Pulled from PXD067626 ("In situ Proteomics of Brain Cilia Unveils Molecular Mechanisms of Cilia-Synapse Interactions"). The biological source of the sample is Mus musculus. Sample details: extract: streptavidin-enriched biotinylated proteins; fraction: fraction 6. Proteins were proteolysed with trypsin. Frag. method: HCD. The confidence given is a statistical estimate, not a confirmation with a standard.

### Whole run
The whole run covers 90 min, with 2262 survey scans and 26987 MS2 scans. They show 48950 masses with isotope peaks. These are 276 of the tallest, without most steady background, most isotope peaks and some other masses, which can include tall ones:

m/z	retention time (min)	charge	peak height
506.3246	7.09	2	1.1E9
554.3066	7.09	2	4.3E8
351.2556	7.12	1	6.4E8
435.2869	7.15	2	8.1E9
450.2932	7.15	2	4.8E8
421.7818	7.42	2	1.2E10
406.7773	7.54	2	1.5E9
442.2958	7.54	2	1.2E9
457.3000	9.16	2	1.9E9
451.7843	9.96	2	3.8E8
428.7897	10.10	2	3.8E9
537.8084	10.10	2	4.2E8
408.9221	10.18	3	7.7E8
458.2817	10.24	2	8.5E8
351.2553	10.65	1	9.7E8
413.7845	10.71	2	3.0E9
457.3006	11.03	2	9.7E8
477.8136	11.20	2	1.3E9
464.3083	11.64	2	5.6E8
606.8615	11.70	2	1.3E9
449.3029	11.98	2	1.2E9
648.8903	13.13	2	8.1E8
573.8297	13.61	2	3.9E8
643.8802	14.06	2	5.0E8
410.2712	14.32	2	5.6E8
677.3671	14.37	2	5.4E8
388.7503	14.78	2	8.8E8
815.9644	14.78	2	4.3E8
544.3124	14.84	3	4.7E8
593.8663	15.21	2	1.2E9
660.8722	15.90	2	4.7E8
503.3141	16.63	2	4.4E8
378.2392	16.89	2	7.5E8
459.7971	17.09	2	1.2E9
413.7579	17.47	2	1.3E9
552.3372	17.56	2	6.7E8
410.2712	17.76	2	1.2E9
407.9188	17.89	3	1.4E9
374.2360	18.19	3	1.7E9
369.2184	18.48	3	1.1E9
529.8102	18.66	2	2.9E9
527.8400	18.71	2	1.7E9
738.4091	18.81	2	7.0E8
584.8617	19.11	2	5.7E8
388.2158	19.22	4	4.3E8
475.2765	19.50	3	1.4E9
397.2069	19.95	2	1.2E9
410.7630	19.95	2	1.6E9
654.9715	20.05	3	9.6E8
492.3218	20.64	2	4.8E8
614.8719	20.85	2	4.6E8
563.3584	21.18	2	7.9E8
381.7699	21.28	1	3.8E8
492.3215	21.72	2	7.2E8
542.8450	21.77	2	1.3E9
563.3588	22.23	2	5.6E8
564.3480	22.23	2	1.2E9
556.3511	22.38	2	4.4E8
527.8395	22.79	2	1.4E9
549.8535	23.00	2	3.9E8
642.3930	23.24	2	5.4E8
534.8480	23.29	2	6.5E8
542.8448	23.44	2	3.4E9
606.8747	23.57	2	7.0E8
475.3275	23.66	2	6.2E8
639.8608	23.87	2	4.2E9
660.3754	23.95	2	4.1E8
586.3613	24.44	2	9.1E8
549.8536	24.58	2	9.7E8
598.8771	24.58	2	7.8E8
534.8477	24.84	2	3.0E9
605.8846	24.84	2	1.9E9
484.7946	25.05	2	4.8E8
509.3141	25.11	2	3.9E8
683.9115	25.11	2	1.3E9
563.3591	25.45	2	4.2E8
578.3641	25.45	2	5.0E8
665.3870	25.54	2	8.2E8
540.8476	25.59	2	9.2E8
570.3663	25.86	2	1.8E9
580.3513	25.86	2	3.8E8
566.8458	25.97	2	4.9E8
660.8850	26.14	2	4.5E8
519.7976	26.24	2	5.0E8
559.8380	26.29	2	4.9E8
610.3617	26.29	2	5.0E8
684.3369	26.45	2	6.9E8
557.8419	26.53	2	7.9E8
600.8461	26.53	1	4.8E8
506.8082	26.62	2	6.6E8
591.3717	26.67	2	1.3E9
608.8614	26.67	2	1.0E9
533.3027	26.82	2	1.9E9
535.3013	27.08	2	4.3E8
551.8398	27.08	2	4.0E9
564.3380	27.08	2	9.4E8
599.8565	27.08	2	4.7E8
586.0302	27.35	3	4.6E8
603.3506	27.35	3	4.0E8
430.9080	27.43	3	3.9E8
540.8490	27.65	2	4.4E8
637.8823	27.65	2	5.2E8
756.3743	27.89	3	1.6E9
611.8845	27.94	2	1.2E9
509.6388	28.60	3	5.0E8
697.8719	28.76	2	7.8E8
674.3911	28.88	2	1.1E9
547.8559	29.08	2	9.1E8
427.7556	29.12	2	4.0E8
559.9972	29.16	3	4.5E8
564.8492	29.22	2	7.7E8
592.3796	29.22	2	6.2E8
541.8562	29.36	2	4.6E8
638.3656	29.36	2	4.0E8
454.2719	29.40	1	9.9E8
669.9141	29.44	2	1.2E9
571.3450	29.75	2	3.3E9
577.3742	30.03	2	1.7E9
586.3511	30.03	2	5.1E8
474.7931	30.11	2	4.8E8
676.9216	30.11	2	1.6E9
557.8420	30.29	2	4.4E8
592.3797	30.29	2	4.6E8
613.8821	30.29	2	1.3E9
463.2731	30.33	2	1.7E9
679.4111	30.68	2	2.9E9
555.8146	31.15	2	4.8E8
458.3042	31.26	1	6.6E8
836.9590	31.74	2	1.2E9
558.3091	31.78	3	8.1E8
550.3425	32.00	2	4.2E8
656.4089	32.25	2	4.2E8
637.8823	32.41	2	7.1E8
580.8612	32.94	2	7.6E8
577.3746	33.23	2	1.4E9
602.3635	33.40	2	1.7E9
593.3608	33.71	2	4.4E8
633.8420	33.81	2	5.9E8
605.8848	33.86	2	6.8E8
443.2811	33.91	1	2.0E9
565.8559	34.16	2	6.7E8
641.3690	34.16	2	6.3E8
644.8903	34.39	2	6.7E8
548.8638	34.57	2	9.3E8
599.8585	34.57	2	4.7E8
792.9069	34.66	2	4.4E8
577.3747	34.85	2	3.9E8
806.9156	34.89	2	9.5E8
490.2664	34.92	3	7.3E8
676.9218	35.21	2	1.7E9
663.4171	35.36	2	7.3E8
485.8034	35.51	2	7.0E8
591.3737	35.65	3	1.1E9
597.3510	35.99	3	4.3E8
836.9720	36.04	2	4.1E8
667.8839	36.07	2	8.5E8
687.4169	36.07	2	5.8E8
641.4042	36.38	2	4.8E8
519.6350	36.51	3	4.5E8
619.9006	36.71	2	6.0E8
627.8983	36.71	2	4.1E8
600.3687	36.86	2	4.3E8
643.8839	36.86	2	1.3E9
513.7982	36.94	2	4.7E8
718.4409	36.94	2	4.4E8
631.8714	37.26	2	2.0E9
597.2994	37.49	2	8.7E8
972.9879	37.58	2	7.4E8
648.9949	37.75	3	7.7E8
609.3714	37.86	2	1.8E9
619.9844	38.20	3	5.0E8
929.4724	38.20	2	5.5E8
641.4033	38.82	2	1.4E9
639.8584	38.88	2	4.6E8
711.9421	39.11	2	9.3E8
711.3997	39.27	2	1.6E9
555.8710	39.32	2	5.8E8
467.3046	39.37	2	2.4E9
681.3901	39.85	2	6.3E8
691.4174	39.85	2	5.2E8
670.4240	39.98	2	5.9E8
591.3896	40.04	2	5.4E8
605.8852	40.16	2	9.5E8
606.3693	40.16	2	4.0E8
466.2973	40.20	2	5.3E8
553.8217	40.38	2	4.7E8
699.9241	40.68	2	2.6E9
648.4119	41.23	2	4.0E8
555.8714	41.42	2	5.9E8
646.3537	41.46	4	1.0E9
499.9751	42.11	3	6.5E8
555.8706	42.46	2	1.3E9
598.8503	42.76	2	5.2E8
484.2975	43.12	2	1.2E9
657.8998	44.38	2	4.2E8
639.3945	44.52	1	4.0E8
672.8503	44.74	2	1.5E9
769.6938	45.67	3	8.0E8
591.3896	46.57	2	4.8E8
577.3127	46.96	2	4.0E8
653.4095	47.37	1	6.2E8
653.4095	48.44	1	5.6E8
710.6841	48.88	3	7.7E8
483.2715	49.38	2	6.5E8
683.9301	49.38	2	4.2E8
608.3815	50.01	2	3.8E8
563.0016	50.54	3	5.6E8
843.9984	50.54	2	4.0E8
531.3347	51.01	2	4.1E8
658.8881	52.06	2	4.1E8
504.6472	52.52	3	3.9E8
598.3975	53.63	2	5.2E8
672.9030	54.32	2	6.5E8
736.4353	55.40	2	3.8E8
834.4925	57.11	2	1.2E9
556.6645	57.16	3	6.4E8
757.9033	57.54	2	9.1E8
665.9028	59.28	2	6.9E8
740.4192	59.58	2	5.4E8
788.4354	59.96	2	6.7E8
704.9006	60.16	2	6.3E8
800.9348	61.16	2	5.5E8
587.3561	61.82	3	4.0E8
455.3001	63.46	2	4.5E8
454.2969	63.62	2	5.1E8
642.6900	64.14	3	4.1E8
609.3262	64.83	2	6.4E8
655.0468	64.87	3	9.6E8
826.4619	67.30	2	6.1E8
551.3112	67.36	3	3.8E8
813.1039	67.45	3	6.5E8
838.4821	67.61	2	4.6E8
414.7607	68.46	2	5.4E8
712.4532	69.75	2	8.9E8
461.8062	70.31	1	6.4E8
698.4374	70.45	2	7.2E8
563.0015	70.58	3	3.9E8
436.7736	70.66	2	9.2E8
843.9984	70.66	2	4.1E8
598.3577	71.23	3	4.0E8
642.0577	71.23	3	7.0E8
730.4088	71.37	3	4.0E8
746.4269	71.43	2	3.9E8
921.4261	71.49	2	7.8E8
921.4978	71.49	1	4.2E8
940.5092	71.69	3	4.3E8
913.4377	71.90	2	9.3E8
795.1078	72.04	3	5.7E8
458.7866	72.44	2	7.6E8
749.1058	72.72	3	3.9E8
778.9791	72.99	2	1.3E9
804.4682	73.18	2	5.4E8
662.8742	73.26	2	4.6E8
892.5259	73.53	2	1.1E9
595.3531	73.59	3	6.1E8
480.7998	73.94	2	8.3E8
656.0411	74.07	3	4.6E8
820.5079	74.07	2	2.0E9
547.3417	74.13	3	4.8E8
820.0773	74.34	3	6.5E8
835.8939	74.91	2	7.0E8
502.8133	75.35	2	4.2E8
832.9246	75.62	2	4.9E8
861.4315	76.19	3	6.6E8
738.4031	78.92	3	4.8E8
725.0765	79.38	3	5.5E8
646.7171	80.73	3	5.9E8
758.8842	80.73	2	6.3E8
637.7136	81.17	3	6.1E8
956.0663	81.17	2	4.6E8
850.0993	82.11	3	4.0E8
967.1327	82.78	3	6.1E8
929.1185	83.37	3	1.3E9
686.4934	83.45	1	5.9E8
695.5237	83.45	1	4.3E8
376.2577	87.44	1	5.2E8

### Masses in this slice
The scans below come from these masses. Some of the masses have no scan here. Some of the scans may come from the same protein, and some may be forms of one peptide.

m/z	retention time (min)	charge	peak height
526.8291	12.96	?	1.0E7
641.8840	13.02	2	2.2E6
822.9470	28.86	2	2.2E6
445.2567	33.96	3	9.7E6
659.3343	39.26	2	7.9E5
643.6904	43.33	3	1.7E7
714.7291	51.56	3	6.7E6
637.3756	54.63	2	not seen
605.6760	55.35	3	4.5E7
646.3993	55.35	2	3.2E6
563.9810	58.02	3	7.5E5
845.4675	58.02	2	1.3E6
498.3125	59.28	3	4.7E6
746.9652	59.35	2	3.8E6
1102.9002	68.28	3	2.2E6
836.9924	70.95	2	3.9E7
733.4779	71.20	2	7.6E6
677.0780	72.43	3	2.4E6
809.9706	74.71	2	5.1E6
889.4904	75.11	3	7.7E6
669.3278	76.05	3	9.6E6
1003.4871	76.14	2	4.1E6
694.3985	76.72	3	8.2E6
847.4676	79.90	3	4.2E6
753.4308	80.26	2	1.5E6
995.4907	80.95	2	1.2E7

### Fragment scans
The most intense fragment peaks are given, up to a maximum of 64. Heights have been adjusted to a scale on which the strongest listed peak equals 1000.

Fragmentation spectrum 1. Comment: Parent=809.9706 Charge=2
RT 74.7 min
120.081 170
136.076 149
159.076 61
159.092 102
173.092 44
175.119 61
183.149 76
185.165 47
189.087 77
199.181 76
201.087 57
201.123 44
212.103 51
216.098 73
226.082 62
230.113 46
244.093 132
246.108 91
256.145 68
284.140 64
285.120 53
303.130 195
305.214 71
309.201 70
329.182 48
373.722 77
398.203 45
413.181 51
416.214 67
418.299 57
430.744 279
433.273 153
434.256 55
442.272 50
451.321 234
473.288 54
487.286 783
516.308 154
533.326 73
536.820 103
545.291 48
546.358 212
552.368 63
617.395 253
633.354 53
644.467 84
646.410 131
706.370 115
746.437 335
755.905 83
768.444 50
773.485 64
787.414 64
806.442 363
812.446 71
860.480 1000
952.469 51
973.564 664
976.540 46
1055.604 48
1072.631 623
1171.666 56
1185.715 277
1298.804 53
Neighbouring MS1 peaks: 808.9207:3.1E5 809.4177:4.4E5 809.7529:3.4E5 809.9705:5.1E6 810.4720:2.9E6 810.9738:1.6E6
Sequence: (tmtpro)-QLAENLVIIGGTS, probability 99%
Ion assignments:
| m/z | ion |
|---|---|
| 159.08 | GT internal |
| 173.09 | AE-CO internal |
| 189.09 | y2-H2O |
| 201.09 | AE internal |
| 216.10 | GGT internal |
| 226.08 | EN-H2O internal |
| 244.09 | EN internal |
| 246.11 | y3-H2O |
| 303.13 | y4-H2O |
| 305.21 | tag ion |
| 329.18 | IGGT internal |
| 416.21 | y5-H2O |
| 433.27 | b1 |
| 546.36 | b2 |
| 617.40 | b3 |
| 746.44 | b4 |
| 860.48 | b5 |
| 973.56 | b6 |
| 1055.60 | b7-NH3 |
| 1072.63 | b7 |
| 1185.72 | b8 |
| 1298.80 | b9 |

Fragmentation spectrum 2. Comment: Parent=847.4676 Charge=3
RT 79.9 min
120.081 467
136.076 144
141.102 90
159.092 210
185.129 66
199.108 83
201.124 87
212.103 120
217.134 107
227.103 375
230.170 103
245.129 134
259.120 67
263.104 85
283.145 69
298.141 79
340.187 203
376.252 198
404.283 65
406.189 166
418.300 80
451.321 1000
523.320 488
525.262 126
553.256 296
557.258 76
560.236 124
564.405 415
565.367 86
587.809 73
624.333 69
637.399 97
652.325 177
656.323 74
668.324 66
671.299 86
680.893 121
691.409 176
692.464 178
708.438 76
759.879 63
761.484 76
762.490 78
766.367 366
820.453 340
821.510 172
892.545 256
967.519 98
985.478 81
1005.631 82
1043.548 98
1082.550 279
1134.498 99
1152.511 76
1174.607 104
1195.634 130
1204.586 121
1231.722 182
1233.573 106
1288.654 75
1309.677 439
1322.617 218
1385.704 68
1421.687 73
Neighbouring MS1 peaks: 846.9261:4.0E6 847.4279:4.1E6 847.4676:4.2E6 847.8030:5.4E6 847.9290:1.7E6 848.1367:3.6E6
Sequence: (tmtpro)-AFPAEFDLNPELAEQIK(tmtpro), probability 99%
Ion assignments:
| m/z | ion |
|---|---|
| 120.08 | Imm-F |
| 185.13 | LA internal |
| 199.11 | PE-CO internal |
| 212.10 | NP internal |
| 217.13 | FP-CO internal |
| 227.10 | PE internal |
| 245.13 | FP internal |
| 263.10 | FD internal |
| 298.14 | PAE internal |
| 340.19 | PEL internal |
| 376.25 | b1 |
| 451.32 | y1 |
| 523.32 | b2 |
| 560.24 | PAEFD internal |
| 564.41 | y2 |
| 668.32 | PELAEQ internal |
| 691.41 | b4 |
| 692.46 | y3 |
| 820.45 | b5 |
| 821.51 | y4 |
| 892.55 | y5 |
| 967.52 | b6 |
| 1005.63 | y6 |
| 1082.55 | b7 |
| 1195.63 | b8 |
| 1231.72 | y8 |
| 1309.68 | b9 |

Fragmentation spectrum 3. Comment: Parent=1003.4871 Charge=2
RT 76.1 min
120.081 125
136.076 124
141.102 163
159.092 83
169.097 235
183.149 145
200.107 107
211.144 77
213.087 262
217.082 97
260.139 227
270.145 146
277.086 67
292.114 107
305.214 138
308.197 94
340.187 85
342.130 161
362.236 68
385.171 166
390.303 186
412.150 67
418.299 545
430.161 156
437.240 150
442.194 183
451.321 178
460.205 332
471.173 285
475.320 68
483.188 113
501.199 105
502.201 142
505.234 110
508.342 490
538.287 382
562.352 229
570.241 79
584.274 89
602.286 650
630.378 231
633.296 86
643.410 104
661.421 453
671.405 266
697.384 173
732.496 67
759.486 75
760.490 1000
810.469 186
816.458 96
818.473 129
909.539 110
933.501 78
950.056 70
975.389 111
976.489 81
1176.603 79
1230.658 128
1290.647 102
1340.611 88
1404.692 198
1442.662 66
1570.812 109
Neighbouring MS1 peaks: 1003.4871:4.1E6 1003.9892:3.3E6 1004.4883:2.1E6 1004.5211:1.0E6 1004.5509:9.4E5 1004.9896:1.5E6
Sequence: (tmtpro)-IPDWC(cam)SLNNPPLEM(ox), probability 98%
Ion assignments:
| m/z | ion |
|---|---|
| 159.09 | Imm-W |
| 277.09 | y2-H2O |
| 305.21 | tag ion |
| 308.20 | PPL internal |
| 340.19 | PLE internal |
| 390.30 | a1 |
| 418.30 | b1 |
| 437.24 | PPLE internal |
| 505.23 | y4 |
| 538.29 | y5-CH4SO |
| 584.27 | y5-H2O |
| 602.29 | y5 |
| 630.38 | b3 |
| 816.46 | b4 |
| 976.49 | b5 |
| 1176.60 | b7 |
| 1290.65 | b8 |
| 1404.69 | b9 |

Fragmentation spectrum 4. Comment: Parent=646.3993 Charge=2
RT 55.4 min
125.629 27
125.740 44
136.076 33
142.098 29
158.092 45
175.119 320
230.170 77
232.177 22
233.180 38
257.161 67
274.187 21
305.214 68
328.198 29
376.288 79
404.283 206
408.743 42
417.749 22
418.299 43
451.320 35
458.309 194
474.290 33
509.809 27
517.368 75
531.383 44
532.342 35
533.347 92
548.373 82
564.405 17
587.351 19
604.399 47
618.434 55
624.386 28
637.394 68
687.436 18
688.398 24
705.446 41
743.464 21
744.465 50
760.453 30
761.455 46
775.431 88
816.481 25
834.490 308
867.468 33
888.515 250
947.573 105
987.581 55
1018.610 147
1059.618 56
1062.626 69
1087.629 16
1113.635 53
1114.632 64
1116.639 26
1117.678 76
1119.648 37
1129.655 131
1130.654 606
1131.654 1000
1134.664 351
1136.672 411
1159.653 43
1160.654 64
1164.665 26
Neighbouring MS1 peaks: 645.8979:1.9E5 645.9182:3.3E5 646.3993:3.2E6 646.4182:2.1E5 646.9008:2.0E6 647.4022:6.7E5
Sequence: (tmtpro)-VLSTELAVR, probability 99%
Ion assignments:
| m/z | ion |
|---|---|
| 158.09 | y1-NH3 |
| 175.12 | y1 |
| 257.16 | y2-NH3 |
| 274.19 | y2 |
| 305.21 | tag ion |
| 328.20 | y3-NH3 |
| 376.29 | a1 |
| 404.28 | b1 |
| 458.31 | y4 |
| 517.37 | b2 |
| 587.35 | y5 |
| 604.40 | b3 |
| 637.39 | prec-H2O^2 |
| 687.44 | b4-H2O |
| 688.40 | y6 |
| 705.45 | b4 |
| 775.43 | y7 |
| 816.48 | b5-H2O |
| 834.49 | b5 |
| 888.52 | y8 |
| 947.57 | b6 |
| 1018.61 | b7 |
| 1117.68 | b8 |

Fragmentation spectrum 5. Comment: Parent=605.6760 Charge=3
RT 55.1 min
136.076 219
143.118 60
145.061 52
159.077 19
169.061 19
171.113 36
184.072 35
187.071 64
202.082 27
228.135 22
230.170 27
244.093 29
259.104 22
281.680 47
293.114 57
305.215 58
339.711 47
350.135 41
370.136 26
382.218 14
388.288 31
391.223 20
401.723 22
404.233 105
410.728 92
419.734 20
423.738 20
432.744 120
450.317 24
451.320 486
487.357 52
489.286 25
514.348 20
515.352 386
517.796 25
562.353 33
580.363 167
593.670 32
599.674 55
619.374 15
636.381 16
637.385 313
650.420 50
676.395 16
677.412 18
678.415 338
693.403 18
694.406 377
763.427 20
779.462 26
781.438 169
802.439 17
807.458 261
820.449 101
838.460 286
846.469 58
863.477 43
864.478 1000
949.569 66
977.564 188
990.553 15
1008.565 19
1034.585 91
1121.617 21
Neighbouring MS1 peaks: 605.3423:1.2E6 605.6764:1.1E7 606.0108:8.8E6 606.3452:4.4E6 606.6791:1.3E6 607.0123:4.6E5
Sequence: (tmtpro)-PLYEGLGSGGEK(tmtpro), probability 99%
Ion assignments:
| m/z | ion |
|---|---|
| 136.08 | Imm-Y |
| 143.12 | GL-CO internal |
| 145.06 | GS internal |
| 159.08 | EG-CO internal |
| 169.06 | EG-H2O internal |
| 171.11 | GL internal |
| 184.07 | GSG-H2O internal |
| 187.07 | EG internal |
| 202.08 | GSG internal |
| 228.14 | GLG internal |
| 244.09 | GGE internal |
| 259.10 | GSGG internal |
| 281.68 | y2-H2O^2 |
| 293.11 | YE internal |
| 305.22 | tag ion |
| 350.14 | YEG internal |
| 382.22 | y5-H2O^2 |
| 391.22 | y5^2 |
| 410.73 | y6-H2O^2 |
| 419.73 | y6^2 |
| 451.32 | y1 |
| 487.36 | a2 |
| 515.35 | b2 |
| 562.35 | y2-H2O |
| 580.36 | y2 |
| 599.67 | prec-H2O^3 |
| 619.37 | y3-H2O |
| 637.39 | y3 |
| 650.42 | a3 |
| 676.40 | y4-H2O |
| 678.42 | b3 |
| 694.41 | y4 |
| 763.43 | y5-H2O |
| 779.46 | a4 |
| 781.44 | y5 |
| 807.46 | b4 |
| 820.45 | y6-H2O |
| 838.46 | y6 |
| 846.47 | b5-H2O |
| 864.48 | b5 |
| 949.57 | a6 |
| 977.56 | b6 |
| 990.55 | y8-H2O |
| 1008.57 | y8 |
| 1034.59 | b7 |
| 1121.62 | b8 |

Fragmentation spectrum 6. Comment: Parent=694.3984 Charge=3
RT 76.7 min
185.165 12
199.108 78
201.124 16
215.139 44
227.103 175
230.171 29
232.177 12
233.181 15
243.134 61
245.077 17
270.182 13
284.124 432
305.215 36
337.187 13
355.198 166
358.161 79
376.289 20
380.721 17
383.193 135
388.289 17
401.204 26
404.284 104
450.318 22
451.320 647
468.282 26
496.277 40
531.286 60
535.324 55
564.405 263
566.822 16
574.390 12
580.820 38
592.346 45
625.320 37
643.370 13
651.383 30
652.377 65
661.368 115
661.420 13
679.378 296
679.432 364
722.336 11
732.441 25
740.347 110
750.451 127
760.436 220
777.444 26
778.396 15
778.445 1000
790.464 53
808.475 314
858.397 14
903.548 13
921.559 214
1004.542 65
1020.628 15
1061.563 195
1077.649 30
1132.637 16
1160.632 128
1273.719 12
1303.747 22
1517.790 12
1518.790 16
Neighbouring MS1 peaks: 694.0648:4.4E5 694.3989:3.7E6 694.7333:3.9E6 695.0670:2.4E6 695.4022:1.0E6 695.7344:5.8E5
Sequence: (tmtpro)-VMGSVPEGVLEDIK(tmtpro), probability 99%
Ion assignments:
| m/z | ion |
|---|---|
| 199.11 | PE-CO internal |
| 215.14 | LE-CO internal |
| 227.10 | PE internal |
| 243.13 | LE internal |
| 245.08 | ED internal |
| 270.18 | GVL internal |
| 284.12 | PEG internal |
| 305.22 | tag ion |
| 358.16 | LED internal |
| 376.29 | a1 |
| 383.19 | VPEG internal |
| 404.28 | b1 |
| 451.32 | y1 |
| 496.28 | PEGVL internal |
| 535.32 | b2 |
| 564.41 | y2 |
| 592.35 | b3 |
| 625.32 | PEGVLE internal |
| 643.37 | y9-H2O^2 |
| 651.38 | a4 |
| 652.38 | y9^2 |
| 661.37 | b4-H2O |
| 661.42 | y3-H2O |
| 679.38 | b4 |
| 679.43 | y3 |
| 750.45 | a5 |
| 760.44 | b5-H2O |
| 778.45 | b5 |
| 790.46 | y4-H2O |
| 808.48 | y4 |
| 903.55 | y5-H2O |
| 921.56 | y5 |
| 1004.54 | b7 |
| 1020.63 | y6 |
| 1061.56 | b8 |
| 1077.65 | y7 |
| 1132.64 | a9 |
| 1160.63 | b9 |
| 1273.72 | b10 |
| 1303.75 | y9 |
| 1517.79 | b12 |
| 1518.79 | b12 13C |

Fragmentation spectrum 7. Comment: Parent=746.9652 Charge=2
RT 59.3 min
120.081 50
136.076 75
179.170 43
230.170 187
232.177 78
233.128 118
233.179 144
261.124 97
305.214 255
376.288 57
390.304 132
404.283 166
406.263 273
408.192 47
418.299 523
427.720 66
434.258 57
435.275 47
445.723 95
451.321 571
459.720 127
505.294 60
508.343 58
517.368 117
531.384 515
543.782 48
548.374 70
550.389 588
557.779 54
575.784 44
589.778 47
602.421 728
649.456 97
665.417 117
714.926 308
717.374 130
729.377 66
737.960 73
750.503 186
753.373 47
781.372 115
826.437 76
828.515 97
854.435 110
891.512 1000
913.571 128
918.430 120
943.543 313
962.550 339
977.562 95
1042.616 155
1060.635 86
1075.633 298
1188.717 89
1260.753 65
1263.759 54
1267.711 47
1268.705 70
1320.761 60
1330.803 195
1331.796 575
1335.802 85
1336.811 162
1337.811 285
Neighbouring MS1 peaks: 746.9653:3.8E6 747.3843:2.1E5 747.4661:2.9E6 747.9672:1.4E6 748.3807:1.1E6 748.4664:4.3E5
Sequence: (tmtpro)-LLAPEDVK(tmtpro), probability 99%
Ion assignments:
| m/z | ion |
|---|---|
| 305.21 | tag ion |
| 390.30 | a1 |
| 418.30 | b1 |
| 451.32 | y1 |
| 531.38 | b2 |
| 550.39 | y2 |
| 602.42 | b3 |
| 665.42 | y3 |
| 737.96 | prec-H2O^2 |
| 828.52 | b5 |
| 891.51 | y5 |
| 943.54 | b6 |
| 962.55 | y6 |
| 1042.62 | b7 |
| 1075.63 | y7 |
Likely co-fragmented peptide: (tmtpro)-EAM(ox)EHPYFYTVVK(tmtpro) (3+), giving b2 505.29, y3 649.46, y4 750.50, b4 781.37, y5 913.57, b5 918.43, y6 1060.64, y8 1320.76

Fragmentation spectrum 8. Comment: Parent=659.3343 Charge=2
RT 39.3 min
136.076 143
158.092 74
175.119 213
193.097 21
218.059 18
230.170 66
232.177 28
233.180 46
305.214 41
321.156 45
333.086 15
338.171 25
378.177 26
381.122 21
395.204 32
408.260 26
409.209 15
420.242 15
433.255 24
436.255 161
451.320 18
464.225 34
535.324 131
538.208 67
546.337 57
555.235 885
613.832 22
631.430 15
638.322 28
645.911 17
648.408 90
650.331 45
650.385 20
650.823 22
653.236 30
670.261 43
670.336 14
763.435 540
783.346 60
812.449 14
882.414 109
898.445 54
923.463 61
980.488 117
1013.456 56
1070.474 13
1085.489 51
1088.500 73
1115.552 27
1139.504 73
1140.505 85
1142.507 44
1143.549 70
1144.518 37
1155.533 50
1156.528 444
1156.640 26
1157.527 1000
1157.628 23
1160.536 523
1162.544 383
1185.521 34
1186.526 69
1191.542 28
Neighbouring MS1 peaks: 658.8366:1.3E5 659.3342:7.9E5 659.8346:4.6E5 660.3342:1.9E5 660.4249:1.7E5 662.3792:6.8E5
Sequence: (tmtpro)-MVLDC(cam)GYR, probability 99%
Ion assignments:
| m/z | ion |
|---|---|
| 136.08 | Imm-Y |
| 158.09 | y1-NH3 |
| 175.12 | y1 |
| 218.06 | C(cam)G internal |
| 305.21 | tag ion |
| 321.16 | y2-NH3 |
| 333.09 | DC(cam)G internal |
| 378.18 | y3-NH3 |
| 381.12 | C(cam)GY internal |
| 395.20 | y3 |
| 408.26 | a1 |
| 436.26 | b1 |
| 535.32 | b2 |
| 538.21 | y4-NH3 |
| 555.24 | y4 |
| 648.41 | b3 |
| 650.33 | prec-H2O^2 |
| 650.82 | prec-NH3^2 |
| 653.24 | y5-NH3 |
| 670.26 | y5 |
| 763.44 | b4 |
| 783.35 | y6 |
| 882.41 | y7 |
| 923.46 | b5 |
| 980.49 | b6 |
| 1115.55 | a7 |
| 1143.55 | b7 |

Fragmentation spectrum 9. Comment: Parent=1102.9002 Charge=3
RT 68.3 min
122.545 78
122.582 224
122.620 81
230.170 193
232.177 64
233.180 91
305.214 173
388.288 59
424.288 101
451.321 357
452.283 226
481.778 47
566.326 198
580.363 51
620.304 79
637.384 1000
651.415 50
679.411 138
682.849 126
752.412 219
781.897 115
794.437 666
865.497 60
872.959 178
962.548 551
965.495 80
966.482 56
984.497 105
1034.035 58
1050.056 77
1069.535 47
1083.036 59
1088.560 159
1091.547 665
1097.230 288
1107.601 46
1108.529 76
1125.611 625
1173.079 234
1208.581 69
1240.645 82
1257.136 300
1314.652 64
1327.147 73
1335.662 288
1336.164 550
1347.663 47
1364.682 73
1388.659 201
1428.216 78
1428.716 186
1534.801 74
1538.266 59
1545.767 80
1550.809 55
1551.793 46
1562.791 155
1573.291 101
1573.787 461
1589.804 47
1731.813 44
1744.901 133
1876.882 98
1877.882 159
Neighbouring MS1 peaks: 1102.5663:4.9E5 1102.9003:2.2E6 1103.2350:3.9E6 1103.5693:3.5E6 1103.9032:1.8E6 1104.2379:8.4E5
Sequence: (tmtpro)-FNIDGNNERPTPPPNVDYPLDGEK(tmtpro), probability 99%
Ion assignments:
| m/z | ion |
|---|---|
| 305.21 | tag ion |
| 424.29 | a1 |
| 451.32 | y1 |
| 452.28 | b1 |
| 481.78 | y6^2 |
| 566.33 | b2 |
| 580.36 | y2 |
| 620.30 | PPPNVD internal |
| 637.38 | y3 |
| 651.42 | a3 |
| 679.41 | b3 |
| 682.85 | b9^2 |
| 752.41 | y4 |
| 781.90 | b11^2 |
| 794.44 | b4 |
| 865.50 | y5 |
| 872.96 | y13^2 |
| 962.55 | y6 |
| 965.50 | b6 |
| 984.50 | b15^2 |
| 1034.04 | b16^2 |
| 1050.06 | y16^2 |
| 1083.04 | b17-NH3^2 |
| 1091.55 | b17^2 |
| 1097.23 | prec-NH3^3 |
| 1107.60 | y7-H2O |
| 1125.61 | y7 |
| 1173.08 | b18^2 |
| 1208.58 | b8 |
| 1240.65 | y8 |
| 1257.14 | y20^2 |
| 1314.65 | y21^2 |
| 1327.15 | b21-NH3^2 |
| 1335.66 | b21^2 |
| 1336.16 | b21^2 13C |
| 1347.66 | b9-NH3 |
| 1364.68 | b9 |
| 1428.22 | y23^2 |
| 1428.72 | y23^2 13C |
| 1534.80 | a11 |
| 1545.77 | b11-NH3 |
| 1550.81 | y11 |
| 1562.79 | b11 |
| 1744.90 | y13 |

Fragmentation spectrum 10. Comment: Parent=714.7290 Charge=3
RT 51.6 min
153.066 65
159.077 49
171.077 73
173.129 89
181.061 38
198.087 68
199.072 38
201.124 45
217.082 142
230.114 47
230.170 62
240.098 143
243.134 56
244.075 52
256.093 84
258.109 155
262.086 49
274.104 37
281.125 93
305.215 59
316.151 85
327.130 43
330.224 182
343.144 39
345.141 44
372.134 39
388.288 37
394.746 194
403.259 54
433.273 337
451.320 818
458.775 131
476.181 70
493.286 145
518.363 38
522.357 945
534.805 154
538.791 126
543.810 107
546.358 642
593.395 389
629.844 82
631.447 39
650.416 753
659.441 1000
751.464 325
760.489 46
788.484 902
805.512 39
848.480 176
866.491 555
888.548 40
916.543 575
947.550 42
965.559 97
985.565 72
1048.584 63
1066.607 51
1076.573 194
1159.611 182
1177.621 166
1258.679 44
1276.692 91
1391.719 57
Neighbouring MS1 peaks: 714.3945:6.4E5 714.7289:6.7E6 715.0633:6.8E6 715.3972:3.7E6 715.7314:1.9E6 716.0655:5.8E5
Sequence: (tmtpro)-QLLEQC(cam)TVDTGAAK(tmtpro), probability 99%
Ion assignments:
| m/z | ion |
|---|---|
| 159.08 | TG internal |
| 173.13 | TV-CO internal |
| 199.07 | DT-H2O internal |
| 201.12 | TV internal |
| 217.08 | DT internal |
| 230.11 | TGA internal |
| 240.10 | EQ-H2O internal |
| 243.13 | LE internal |
| 244.08 | C(cam)T-H2O internal |
| 256.09 | DTG-H2O internal |
| 258.11 | EQ internal |
| 262.09 | C(cam)T internal |
| 274.10 | DTG internal |
| 305.22 | tag ion |
| 316.15 | TVD internal |
| 345.14 | DTGA internal |
| 433.27 | b1 |
| 451.32 | y1 |
| 476.18 | C(cam)TVD internal |
| 518.36 | a2 |
| 522.36 | y2 |
| 546.36 | b2 |
| 593.40 | y3 |
| 631.45 | a3 |
| 650.42 | y4 |
| 659.44 | b3 |
| 751.46 | y5 |
| 760.49 | a4 |
| 788.48 | b4 |
| 848.48 | y6-H2O |
| 866.49 | y6 |
| 888.55 | a5 |
| 916.54 | b5 |
| 947.55 | y7-H2O |
| 965.56 | y7 |
| 1048.58 | a6 |
| 1066.61 | y8 |
| 1076.57 | b6 |
| 1159.61 | b7-H2O |
| 1177.62 | b7 |
| 1258.68 | b8-H2O |
| 1276.69 | b8 |
| 1391.72 | b9 |

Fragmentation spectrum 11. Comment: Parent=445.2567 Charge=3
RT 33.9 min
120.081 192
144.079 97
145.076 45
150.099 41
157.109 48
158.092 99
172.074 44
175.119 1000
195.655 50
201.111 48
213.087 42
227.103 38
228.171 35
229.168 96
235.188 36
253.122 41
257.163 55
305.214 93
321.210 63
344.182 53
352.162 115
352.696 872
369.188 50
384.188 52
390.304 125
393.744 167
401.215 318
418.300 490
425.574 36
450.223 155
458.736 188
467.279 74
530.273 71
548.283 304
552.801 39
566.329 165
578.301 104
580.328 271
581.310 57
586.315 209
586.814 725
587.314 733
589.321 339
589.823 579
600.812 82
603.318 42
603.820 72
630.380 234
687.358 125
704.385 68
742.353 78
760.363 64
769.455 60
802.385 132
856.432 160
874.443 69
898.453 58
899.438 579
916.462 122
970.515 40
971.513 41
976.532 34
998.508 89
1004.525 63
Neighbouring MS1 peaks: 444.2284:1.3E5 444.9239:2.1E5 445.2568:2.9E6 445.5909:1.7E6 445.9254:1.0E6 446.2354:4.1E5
Sequence: (tmtpro)-IPDRFPER, probability 99%
Ion assignments:
| m/z | ion |
|---|---|
| 120.08 | Imm-F |
| 157.11 | y1-H2O |
| 158.09 | y1-NH3 |
| 175.12 | y1 |
| 201.11 | y3^2 |
| 213.09 | PD internal |
| 227.10 | PE internal |
| 305.21 | tag ion |
| 344.18 | y5-NH3^2 |
| 352.70 | y5^2 |
| 369.19 | PDR internal |
| 384.19 | y3-NH3 |
| 390.30 | a1 |
| 393.74 | b4^2 |
| 401.22 | y3 |
| 418.30 | b1 |
| 450.22 | y7-NH3^2 |
| 458.74 | y7^2 |
| 467.28 | b5^2 |
| 530.27 | y4-H2O |
| 548.28 | y4 |
| 580.33 | b7^2 |
| 630.38 | b3 |
| 687.36 | y5-NH3 |
| 704.39 | y5 |
| 742.35 | PDRFPE internal |
| 769.46 | b4-NH3 |
| 802.39 | y6-NH3 |
| 898.45 | y7-H2O |
| 899.44 | y7-NH3 |
| 916.46 | y7 |

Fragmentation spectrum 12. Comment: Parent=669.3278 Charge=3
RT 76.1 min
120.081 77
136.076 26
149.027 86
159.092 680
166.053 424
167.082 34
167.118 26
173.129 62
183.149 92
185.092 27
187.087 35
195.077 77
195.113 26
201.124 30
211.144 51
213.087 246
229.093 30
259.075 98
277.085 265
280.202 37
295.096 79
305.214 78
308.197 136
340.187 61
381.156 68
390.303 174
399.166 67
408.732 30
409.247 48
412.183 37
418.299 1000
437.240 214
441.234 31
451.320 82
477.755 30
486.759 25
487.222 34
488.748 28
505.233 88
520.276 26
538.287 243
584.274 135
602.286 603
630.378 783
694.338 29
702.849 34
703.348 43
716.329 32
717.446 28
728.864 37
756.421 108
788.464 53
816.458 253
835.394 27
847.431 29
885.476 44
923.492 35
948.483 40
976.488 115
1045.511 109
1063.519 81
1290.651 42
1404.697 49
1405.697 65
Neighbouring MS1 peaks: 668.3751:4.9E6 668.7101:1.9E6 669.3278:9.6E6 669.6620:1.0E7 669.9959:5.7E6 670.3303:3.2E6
Same neutral mass as scan 3, in a different charge state and at about the same time. The peaks in common include that scan's b1, b3, b4, b5, b8, b9, y4 and y5.
Sequence: (tmtpro)-IPDWC(cam)SLNNPPLEM(ox), probability 99%
Ion assignments:
| m/z | ion |
|---|---|
| 159.09 | Imm-W |
| 166.05 | y1 |
| 167.12 | PP-CO internal |
| 173.13 | SL-CO internal |
| 183.15 | PL-CO internal |
| 185.09 | PD-CO internal |
| 195.11 | PP internal |
| 201.12 | SL internal |
| 211.14 | PL internal |
| 213.09 | PD internal |
| 229.09 | NN internal |
| 277.09 | y2-H2O |
| 295.10 | y2 |
| 305.21 | tag ion |
| 308.20 | PPL internal |
| 340.19 | PLE internal |
| 390.30 | a1 |
| 399.17 | PDW internal |
| 418.30 | b1 |
| 437.24 | PPLE internal |
| 441.23 | y4-CH4SO |
| 487.22 | y4-H2O |
| 505.23 | y4 |
| 538.29 | y5-CH4SO |
| 584.27 | y5-H2O |
| 602.29 | y5 |
| 630.38 | b3 |
| 716.33 | y6 |
| 788.46 | a4 |
| 816.46 | b4 |
| 976.49 | b5 |
| 1045.51 | b6-H2O |
| 1063.52 | b6 |
| 1290.65 | b8 |
| 1404.70 | b9 |
| 1405.70 | b9 13C |

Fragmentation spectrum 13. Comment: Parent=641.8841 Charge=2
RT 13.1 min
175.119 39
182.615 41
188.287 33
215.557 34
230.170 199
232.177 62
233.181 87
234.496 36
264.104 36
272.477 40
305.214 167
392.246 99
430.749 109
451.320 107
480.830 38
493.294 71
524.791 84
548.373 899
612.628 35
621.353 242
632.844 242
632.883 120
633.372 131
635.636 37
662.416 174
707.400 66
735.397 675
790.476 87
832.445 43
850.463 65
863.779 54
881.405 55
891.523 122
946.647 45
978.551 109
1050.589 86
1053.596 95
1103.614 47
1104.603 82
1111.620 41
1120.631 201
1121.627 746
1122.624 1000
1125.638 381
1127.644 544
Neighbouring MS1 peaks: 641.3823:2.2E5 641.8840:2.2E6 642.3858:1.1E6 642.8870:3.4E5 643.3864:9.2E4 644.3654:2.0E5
Sequence: unassigned

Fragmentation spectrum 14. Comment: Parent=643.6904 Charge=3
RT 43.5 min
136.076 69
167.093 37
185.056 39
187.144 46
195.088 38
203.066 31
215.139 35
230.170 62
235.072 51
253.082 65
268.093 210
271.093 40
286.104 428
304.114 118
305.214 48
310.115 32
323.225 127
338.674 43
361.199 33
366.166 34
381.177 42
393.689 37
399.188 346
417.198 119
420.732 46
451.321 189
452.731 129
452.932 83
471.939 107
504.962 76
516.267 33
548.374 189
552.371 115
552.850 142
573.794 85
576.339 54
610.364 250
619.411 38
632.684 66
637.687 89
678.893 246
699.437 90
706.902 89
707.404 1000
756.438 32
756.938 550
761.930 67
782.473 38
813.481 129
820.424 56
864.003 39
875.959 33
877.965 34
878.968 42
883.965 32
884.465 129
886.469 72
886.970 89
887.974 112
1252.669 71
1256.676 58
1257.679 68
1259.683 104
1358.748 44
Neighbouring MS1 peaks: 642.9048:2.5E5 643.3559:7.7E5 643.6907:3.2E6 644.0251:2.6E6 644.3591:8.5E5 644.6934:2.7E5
Sequence: (tmtpro)-SM(ox)HLDIEYAPK(tmtpro) isolated at M+1, probability 45%; else other, probability 55%
Ion assignments:
| m/z | ion |
|---|---|
| 136.08 | Imm-Y |
| 305.21 | tag ion |
| 338.67 | b3^2 |
| 451.32 | y1 |
| 452.73 | b5^2 |
| 548.37 | y2 |
| 573.79 | b7^2 |
| 619.41 | y3 |
| 782.47 | y4 |

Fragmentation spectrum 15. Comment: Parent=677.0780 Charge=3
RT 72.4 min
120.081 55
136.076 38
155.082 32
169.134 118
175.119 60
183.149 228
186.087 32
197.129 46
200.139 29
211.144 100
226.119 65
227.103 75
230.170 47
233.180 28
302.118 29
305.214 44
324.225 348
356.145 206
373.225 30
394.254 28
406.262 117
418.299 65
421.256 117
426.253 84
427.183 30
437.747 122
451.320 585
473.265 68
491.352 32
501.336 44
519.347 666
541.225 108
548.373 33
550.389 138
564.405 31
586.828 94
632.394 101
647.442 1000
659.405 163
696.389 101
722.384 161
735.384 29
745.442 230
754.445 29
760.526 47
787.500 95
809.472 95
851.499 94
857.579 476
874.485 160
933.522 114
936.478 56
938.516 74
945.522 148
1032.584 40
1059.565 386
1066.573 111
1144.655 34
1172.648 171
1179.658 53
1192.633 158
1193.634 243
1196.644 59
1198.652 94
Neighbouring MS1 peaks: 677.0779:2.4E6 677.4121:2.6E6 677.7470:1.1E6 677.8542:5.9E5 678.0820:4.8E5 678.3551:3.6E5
Sequence: (tmtpro)-TIPEEANIPIPVK(tmtpro), probability 99%
Ion assignments:
| m/z | ion |
|---|---|
| 169.13 | PV-CO internal |
| 183.15 | IP-CO internal |
| 186.09 | AN internal |
| 197.13 | PV internal |
| 211.14 | IP internal |
| 227.10 | PE internal |
| 305.21 | tag ion |
| 324.23 | y3^2 |
| 356.15 | PEE internal |
| 406.26 | b1 |
| 427.18 | PEEA internal |
| 451.32 | y1 |
| 491.35 | a2 |
| 501.34 | b2-H2O |
| 519.35 | b2 |
| 541.23 | PEEAN internal |
| 550.39 | y2 |
| 647.44 | y3 |
| 745.44 | b4 |
| 760.53 | y4 |
| 857.58 | y5 |
| 874.49 | b5 |
| 945.52 | b6 |
| 1059.57 | b7 |
| 1144.66 | a8 |
| 1172.65 | b8 |

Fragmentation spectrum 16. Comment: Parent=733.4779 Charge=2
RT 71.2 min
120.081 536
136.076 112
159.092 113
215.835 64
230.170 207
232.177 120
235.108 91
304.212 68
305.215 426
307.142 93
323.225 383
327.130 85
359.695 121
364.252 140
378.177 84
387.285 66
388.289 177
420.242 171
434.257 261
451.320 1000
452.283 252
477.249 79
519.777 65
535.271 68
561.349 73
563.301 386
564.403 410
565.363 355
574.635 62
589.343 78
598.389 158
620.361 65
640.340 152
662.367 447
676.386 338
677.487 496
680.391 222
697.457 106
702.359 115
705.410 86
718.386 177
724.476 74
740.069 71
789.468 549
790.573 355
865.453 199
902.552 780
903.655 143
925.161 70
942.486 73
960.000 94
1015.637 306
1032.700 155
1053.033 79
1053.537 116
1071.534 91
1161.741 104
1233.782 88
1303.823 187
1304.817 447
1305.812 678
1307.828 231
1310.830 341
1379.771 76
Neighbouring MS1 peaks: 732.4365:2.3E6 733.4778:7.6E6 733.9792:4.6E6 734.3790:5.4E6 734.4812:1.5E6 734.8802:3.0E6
Sequence: (tmtpro)-EEILLIK(tmtpro), probability 99%
Ion assignments:
| m/z | ion |
|---|---|
| 305.22 | tag ion |
| 434.26 | b1 |
| 451.32 | y1 |
| 563.30 | b2 |
| 564.40 | y2 |
| 676.39 | b3 |
| 677.49 | y3 |
| 724.48 | prec-H2O^2 |
| 789.47 | b4 |
| 790.57 | y4 |
| 902.55 | b5 |
| 903.66 | y5 |
| 1015.64 | b6 |
| 1032.70 | y6 |

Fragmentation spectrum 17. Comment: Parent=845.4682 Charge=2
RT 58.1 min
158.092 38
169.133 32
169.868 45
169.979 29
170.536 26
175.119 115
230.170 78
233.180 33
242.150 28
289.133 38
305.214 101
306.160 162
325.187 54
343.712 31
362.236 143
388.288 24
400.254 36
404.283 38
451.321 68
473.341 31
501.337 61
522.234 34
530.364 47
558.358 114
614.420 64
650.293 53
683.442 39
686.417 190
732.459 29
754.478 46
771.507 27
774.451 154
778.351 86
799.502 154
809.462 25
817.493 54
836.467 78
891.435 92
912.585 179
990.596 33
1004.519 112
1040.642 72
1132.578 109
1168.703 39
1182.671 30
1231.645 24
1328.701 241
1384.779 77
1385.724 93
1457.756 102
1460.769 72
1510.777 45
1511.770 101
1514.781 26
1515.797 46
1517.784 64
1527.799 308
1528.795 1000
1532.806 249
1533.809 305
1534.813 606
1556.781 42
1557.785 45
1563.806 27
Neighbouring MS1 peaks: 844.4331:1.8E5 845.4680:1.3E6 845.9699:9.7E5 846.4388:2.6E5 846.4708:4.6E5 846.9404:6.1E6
Sequence: (tmtpro)-GPVQLIQQSEMR, probability 99%
Ion assignments:
| m/z | ion |
|---|---|
| 158.09 | y1-NH3 |
| 175.12 | y1 |
| 289.13 | y2-NH3 |
| 305.21 | tag ion |
| 306.16 | y2 |
| 325.19 | PVQ internal |
| 362.24 | b1 |
| 522.23 | y4 |
| 530.36 | a3 |
| 558.36 | b3 |
| 650.29 | y5 |
| 686.42 | b4 |
| 771.51 | a5 |
| 778.35 | y6 |
| 799.50 | b5 |
| 836.47 | prec-H2O^2 |
| 891.44 | y7 |
| 912.59 | b6 |
| 1004.52 | y8 |
| 1040.64 | b7 |
| 1132.58 | y9 |
| 1168.70 | b8 |
| 1231.65 | y10 |
| 1328.70 | y11 |
| 1384.78 | b10 |

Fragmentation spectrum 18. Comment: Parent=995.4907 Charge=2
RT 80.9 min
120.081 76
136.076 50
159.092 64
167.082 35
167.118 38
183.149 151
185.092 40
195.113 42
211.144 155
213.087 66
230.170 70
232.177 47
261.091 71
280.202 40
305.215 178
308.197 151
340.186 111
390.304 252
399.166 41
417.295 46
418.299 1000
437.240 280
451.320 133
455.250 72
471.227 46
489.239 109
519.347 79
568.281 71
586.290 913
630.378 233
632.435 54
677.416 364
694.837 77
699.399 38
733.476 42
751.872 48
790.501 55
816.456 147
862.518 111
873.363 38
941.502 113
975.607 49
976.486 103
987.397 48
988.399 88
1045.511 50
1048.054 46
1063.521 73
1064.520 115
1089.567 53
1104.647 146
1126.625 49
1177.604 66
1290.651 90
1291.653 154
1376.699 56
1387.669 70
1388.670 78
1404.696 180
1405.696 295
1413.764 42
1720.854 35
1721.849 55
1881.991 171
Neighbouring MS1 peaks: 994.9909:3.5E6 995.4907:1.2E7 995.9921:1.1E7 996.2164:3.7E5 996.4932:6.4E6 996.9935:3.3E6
Against scan 3, this peptide measures about 15.99 Da lighter. Recurring here: that scan's b1, b3, b4, b5, b8 and b9. Shifted by that mass: scan 3's y4 to 489.24, y5 to 586.29.
Sequence: (tmtpro)-IPDWC(cam)SLNNPPLEM, probability 99%
Ion assignments:
| m/z | ion |
|---|---|
| 159.09 | Imm-W |
| 167.12 | PP-CO internal |
| 183.15 | PL-CO internal |
| 185.09 | PD-CO internal |
| 195.11 | PP internal |
| 211.14 | PL internal |
| 213.09 | PD internal |
| 261.09 | y2-H2O |
| 305.22 | tag ion |
| 308.20 | PPL internal |
| 340.19 | PLE internal |
| 390.30 | a1 |
| 399.17 | PDW internal |
| 418.30 | b1 |
| 437.24 | PPLE internal |
| 471.23 | y4-H2O |
| 489.24 | y4 |
| 568.28 | y5-H2O |
| 586.29 | y5 |
| 630.38 | b3 |
| 816.46 | b4 |
| 976.49 | b5 |
| 1045.51 | b6-H2O |
| 1063.52 | b6 |
| 1290.65 | b8 |
| 1376.70 | a9 |
| 1387.67 | b9-NH3 |
| 1388.67 | b9-NH3 13C |
| 1404.70 | b9 |
| 1405.70 | b9 13C |

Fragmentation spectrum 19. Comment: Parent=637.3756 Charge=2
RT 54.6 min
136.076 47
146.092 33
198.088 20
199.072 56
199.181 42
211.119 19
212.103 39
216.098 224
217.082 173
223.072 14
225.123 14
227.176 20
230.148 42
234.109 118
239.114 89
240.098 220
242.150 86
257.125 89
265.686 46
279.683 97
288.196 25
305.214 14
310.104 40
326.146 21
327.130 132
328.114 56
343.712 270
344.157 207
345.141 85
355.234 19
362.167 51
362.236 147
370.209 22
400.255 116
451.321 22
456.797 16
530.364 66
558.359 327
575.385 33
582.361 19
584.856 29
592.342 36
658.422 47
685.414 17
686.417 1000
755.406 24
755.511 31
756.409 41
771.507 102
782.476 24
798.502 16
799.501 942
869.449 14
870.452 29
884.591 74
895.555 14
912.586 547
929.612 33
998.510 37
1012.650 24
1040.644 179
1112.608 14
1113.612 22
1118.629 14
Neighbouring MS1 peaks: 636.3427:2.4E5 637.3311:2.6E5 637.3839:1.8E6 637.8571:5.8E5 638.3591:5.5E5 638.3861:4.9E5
Compared with scan 17, this peptide measures about 416.19 Da lighter. Shared peaks include scan 17's b1, b3, b4, b5, b6 and b7. Shifted by that mass: that scan's y5 to 234.11 (y2 here), y6 to 362.17 (y3 here).
Sequence: (tmtpro)-GPVQLIQQS, probability 99%
Ion assignments:
| m/z | ion |
|---|---|
| 199.18 | LI-CO internal |
| 216.10 | y2-H2O |
| 217.08 | y2-NH3 |
| 227.18 | LI internal |
| 234.11 | y2 |
| 242.15 | QL internal |
| 257.13 | QQ internal |
| 305.21 | tag ion |
| 344.16 | y3-H2O |
| 345.14 | y3-NH3 |
| 355.23 | QLI internal |
| 362.17 | y3 |
| 362.24 | b1 |
| 370.21 | IQQ internal |
| 530.36 | a3 |
| 558.36 | b3 |
| 658.42 | a4 |
| 686.42 | b4 |
| 771.51 | a5 |
| 782.48 | b5-NH3 |
| 799.50 | b5 |
| 884.59 | a6 |
| 895.56 | b6-NH3 |
| 912.59 | b6 |
| 1012.65 | a7 |
| 1040.64 | b7 |

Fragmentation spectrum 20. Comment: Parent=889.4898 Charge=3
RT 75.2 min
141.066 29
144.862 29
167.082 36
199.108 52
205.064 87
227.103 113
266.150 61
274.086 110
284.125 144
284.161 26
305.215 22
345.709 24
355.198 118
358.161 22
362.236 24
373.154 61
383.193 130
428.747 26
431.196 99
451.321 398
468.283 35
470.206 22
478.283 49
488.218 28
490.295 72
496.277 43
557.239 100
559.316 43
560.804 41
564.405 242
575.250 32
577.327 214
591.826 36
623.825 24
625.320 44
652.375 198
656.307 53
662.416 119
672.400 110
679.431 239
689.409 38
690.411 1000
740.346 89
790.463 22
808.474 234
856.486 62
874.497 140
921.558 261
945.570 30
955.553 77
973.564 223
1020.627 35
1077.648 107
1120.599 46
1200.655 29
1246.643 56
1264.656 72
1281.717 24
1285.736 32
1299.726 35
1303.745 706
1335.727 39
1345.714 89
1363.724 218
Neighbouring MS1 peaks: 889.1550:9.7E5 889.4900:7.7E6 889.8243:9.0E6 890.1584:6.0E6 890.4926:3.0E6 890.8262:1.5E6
Compared with scan 6, the neutral mass is about 585.27 Da heavier. Recurring here: that scan's y2, y3, y4, y5, y6, y7, y9 and y9^2. Moved by the same mass: scan 6's b2 to 1120.60 (b8 here), b4 to 1264.66 (b10 here), b5 to 1363.72 (b11 here).
Sequence: (tmtpro)-GQSLPSVM(ox)GSVPEGVLEDIK(tmtpro), probability 99%
Ion assignments:
| m/z | ion |
|---|---|
| 199.11 | PE-CO internal |
| 205.06 | M(ox)G internal |
| 227.10 | PE internal |
| 266.15 | PSV-H2O internal |
| 284.13 | PEG internal |
| 284.16 | PSV internal |
| 305.22 | tag ion |
| 358.16 | LED internal |
| 362.24 | b1 |
| 383.19 | VPEG internal |
| 431.20 | PSVM(ox) internal |
| 451.32 | y1 |
| 488.22 | PSVM(ox)G internal |
| 490.30 | b2 |
| 496.28 | PEGVL internal |
| 559.32 | b3-H2O |
| 564.41 | y2 |
| 575.25 | PSVM(ox)GS internal |
| 577.33 | b3 |
| 625.32 | PEGVLE internal |
| 652.38 | y9^2 |
| 662.42 | a4 |
| 672.40 | b4-H2O |
| 679.43 | y3 |
| 690.41 | b4 |
| 790.46 | y4-H2O |
| 808.47 | y4 |
| 856.49 | b6-H2O |
| 874.50 | b6 |
| 921.56 | y5 |
| 945.57 | a7 |
| 955.55 | b7-H2O |
| 973.56 | b7 |
| 1020.63 | y6 |
| 1077.65 | y7 |
| 1120.60 | b8 |
| 1200.66 | b10-CH4SO |
| 1246.64 | b10-H2O |
| 1264.66 | b10 |
| 1285.74 | y9-H2O |
| 1299.73 | b11-CH4SO |
| 1303.75 | y9 |
| 1335.73 | a11 |
| 1345.71 | b11-H2O |
| 1363.72 | b11 |

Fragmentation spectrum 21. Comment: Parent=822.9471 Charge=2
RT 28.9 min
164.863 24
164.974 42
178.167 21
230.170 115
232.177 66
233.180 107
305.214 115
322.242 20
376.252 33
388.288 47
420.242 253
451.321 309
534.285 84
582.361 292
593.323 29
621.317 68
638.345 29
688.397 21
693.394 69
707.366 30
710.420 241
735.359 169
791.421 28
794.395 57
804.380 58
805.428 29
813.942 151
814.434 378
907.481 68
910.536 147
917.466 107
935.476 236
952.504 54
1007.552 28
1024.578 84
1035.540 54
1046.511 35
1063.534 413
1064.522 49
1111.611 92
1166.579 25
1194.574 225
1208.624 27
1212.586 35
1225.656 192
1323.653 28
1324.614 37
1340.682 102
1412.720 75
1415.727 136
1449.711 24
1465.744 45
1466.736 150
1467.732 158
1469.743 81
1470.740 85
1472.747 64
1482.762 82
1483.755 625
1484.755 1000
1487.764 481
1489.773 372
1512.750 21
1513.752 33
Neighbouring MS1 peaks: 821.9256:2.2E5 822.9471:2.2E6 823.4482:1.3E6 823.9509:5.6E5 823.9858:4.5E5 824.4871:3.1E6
Sequence: (tmtpro)-DNSNSLQMK(tmtpro), probability 99%
Ion assignments:
| m/z | ion |
|---|---|
| 305.21 | tag ion |
| 420.24 | b1 |
| 451.32 | y1 |
| 534.29 | b2 |
| 582.36 | y2 |
| 593.32 | a3 |
| 621.32 | b3 |
| 693.39 | y3-NH3 |
| 707.37 | a4 |
| 710.42 | y3 |
| 735.36 | b4 |
| 804.38 | b5-H2O |
| 813.94 | prec-H2O^2 |
| 814.43 | prec-NH3^2 |
| 907.48 | a6 |
| 910.54 | y5 |
| 917.47 | b6-H2O |
| 935.48 | b6 |
| 1007.55 | y6-NH3 |
| 1024.58 | y6 |
| 1035.54 | a7 |
| 1046.51 | b7-NH3 |
| 1063.53 | b7 |
| 1111.61 | y7 |
| 1166.58 | a8 |
| 1194.57 | b8 |
| 1208.62 | y8-NH3 |
| 1225.66 | y8 |

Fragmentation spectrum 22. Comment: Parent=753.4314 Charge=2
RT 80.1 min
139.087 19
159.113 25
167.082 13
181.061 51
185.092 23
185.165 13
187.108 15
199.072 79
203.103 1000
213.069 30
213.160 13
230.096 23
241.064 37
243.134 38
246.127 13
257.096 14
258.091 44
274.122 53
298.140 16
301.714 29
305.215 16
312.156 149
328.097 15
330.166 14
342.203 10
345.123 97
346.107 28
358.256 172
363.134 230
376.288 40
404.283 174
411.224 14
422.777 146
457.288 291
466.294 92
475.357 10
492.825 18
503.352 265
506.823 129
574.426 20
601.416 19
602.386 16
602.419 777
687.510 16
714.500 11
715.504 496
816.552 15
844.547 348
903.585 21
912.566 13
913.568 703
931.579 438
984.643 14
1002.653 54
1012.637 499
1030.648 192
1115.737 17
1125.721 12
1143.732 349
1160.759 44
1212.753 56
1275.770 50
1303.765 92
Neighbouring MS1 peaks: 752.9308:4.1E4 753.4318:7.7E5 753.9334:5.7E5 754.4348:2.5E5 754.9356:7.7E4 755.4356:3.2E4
Sequence: (tmtpro)-VVVIESVLC(cam)PS, probability 99%
Ion assignments:
| m/z | ion |
|---|---|
| 159.11 | SV-CO internal |
| 185.09 | y2-H2O |
| 185.17 | VI-CO internal |
| 187.11 | SV internal |
| 203.10 | y2 |
| 213.16 | VI internal |
| 230.10 | C(cam)P-CO internal |
| 243.13 | IE internal |
| 246.13 | LC(cam)-CO internal |
| 258.09 | C(cam)P internal |
| 274.12 | LC(cam) internal |
| 305.22 | tag ion |
| 312.16 | IES-H2O internal |
| 330.17 | IES internal |
| 342.20 | VIE internal |
| 345.12 | y3-H2O |
| 363.13 | y3 |
| 376.29 | a1 |
| 404.28 | b1 |
| 475.36 | a2 |
| 503.35 | b2 |
| 574.43 | a3 |
| 602.42 | b3 |
| 687.51 | a4 |
| 715.50 | b4 |
| 816.55 | a5 |
| 844.55 | b5 |
| 903.59 | a6 |
| 913.57 | b6-H2O |
| 931.58 | b6 |
| 1002.65 | a7 |
| 1012.64 | b7-H2O |
| 1030.65 | b7 |
| 1115.74 | a8 |
| 1125.72 | b8-H2O |
| 1143.73 | b8 |
| 1275.77 | a9 |
| 1303.77 | b9 |

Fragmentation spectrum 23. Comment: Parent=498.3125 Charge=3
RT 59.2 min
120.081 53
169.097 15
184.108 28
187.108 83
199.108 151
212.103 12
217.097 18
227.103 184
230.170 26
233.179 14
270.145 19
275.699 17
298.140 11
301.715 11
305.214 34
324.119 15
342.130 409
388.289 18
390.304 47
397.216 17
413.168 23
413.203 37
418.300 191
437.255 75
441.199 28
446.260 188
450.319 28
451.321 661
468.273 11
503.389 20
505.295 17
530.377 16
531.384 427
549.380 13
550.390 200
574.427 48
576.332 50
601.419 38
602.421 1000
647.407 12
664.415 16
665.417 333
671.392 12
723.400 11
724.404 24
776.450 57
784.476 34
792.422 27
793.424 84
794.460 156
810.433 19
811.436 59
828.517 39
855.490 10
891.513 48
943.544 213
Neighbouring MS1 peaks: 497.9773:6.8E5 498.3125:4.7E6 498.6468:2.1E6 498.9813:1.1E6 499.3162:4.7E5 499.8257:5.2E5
The same neutral mass as scan 7, at another charge and at about the same time. The peaks in common include that scan's b2, b3, b5, b6, y1, y2, y3 and y5.
Sequence: (tmtpro)-LLAPEDVK(tmtpro), probability 99%
Ion assignments:
| m/z | ion |
|---|---|
| 169.10 | AP internal |
| 199.11 | PE-CO internal |
| 227.10 | PE internal |
| 275.70 | y2^2 |
| 298.14 | APE internal |
| 305.21 | tag ion |
| 324.12 | PED-H2O internal |
| 342.13 | PED internal |
| 390.30 | a1 |
| 413.17 | APED internal |
| 418.30 | b1 |
| 437.26 | y5-H2O^2 |
| 441.20 | PEDV internal |
| 446.26 | y5^2 |
| 451.32 | y1 |
| 503.39 | a2 |
| 531.38 | b2 |
| 550.39 | y2 |
| 574.43 | a3 |
| 602.42 | b3 |
| 647.41 | y3-H2O |
| 665.42 | y3 |
| 776.45 | y4-H2O |
| 794.46 | y4 |
| 828.52 | b5 |
| 891.51 | y5 |
| 943.54 | b6 |

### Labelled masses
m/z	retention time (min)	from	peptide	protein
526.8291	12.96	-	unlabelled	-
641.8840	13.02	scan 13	unlabelled	-
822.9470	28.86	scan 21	(tmtpro)-DNSNSLQMK(tmtpro)	Rasgrp2
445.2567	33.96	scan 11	(tmtpro)-IPDRFPER	Kctd16
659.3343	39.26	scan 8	(tmtpro)-MVLDC(cam)GYR	Actr10
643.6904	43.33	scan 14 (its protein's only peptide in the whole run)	(tmtpro)-SM(ox)HLDIEYAPK(tmtpro) isolated at M+1 (only a guess)	Ncam2, if the peptide is right (rests on one peptide)
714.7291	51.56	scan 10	(tmtpro)-QLLEQC(cam)TVDTGAAK(tmtpro)	Actr10
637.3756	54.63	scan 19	(tmtpro)-GPVQLIQQS	Kctd16
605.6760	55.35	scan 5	(tmtpro)-PLYEGLGSGGEK(tmtpro)	Actr10
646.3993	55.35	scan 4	(tmtpro)-VLSTELAVR	Cad
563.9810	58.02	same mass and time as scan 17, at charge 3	(tmtpro)-GPVQLIQQSEMR	Kctd16
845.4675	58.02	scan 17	(tmtpro)-GPVQLIQQSEMR	Kctd16
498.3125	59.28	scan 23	(tmtpro)-LLAPEDVK(tmtpro)	Kctd16
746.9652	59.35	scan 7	(tmtpro)-LLAPEDVK(tmtpro)	Kctd16
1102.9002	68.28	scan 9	(tmtpro)-FNIDGNNERPTPPPNVDYPLDGEK(tmtpro)	Actr10
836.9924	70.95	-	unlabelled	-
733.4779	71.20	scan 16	(tmtpro)-EEILLIK(tmtpro)	Cad
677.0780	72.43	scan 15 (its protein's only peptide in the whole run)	(tmtpro)-TIPEEANIPIPVK(tmtpro)	Pam (rests on one peptide)
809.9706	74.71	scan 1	(tmtpro)-QLAENLVIIGGTS	Actr10
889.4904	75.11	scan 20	(tmtpro)-GQSLPSVM(ox)GSVPEGVLEDIK(tmtpro)	Actr10
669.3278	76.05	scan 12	(tmtpro)-IPDWC(cam)SLNNPPLEM(ox)	Actr10
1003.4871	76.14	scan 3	(tmtpro)-IPDWC(cam)SLNNPPLEM(ox)	Actr10
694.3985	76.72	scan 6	(tmtpro)-VMGSVPEGVLEDIK(tmtpro)	Actr10
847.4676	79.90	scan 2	(tmtpro)-AFPAEFDLNPELAEQIK(tmtpro)	Rasgrp2
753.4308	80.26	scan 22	(tmtpro)-VVVIESVLC(cam)PS	Actr10
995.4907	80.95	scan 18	(tmtpro)-IPDWC(cam)SLNNPPLEM	Actr10

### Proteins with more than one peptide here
- Scans 1, 3, 5, 6, 8, 9, 10, 12, 18, 20 and 22: 9 peptides of Actin-related protein 10 (Actr10, Q9QZB7). These scans cover residues 2-13, 89-99, 137-144, 178-211, 231-254, 298-310 and 384-397 of its 417 residues.
- Scans 2 and 21: 2 peptides of RAS guanyl-releasing protein 2 (Rasgrp2, Q9QUG9). These scans cover residues 66-74 and 85-101 of its 608 residues.
- Scans 4 and 16: 2 peptides of Multifunctional protein CAD (Cad, B2RQC6). These scans cover residues 880-888 and 1619-1625 of its 2225 residues.
- Scans 7, 11, 17, 19 and 23: 4 peptides of BTB/POZ domain-containing protein KCTD16 (Kctd16, Q5DTY9). These scans cover residues 121-128, 348-359 and 406-413 of its 427 residues.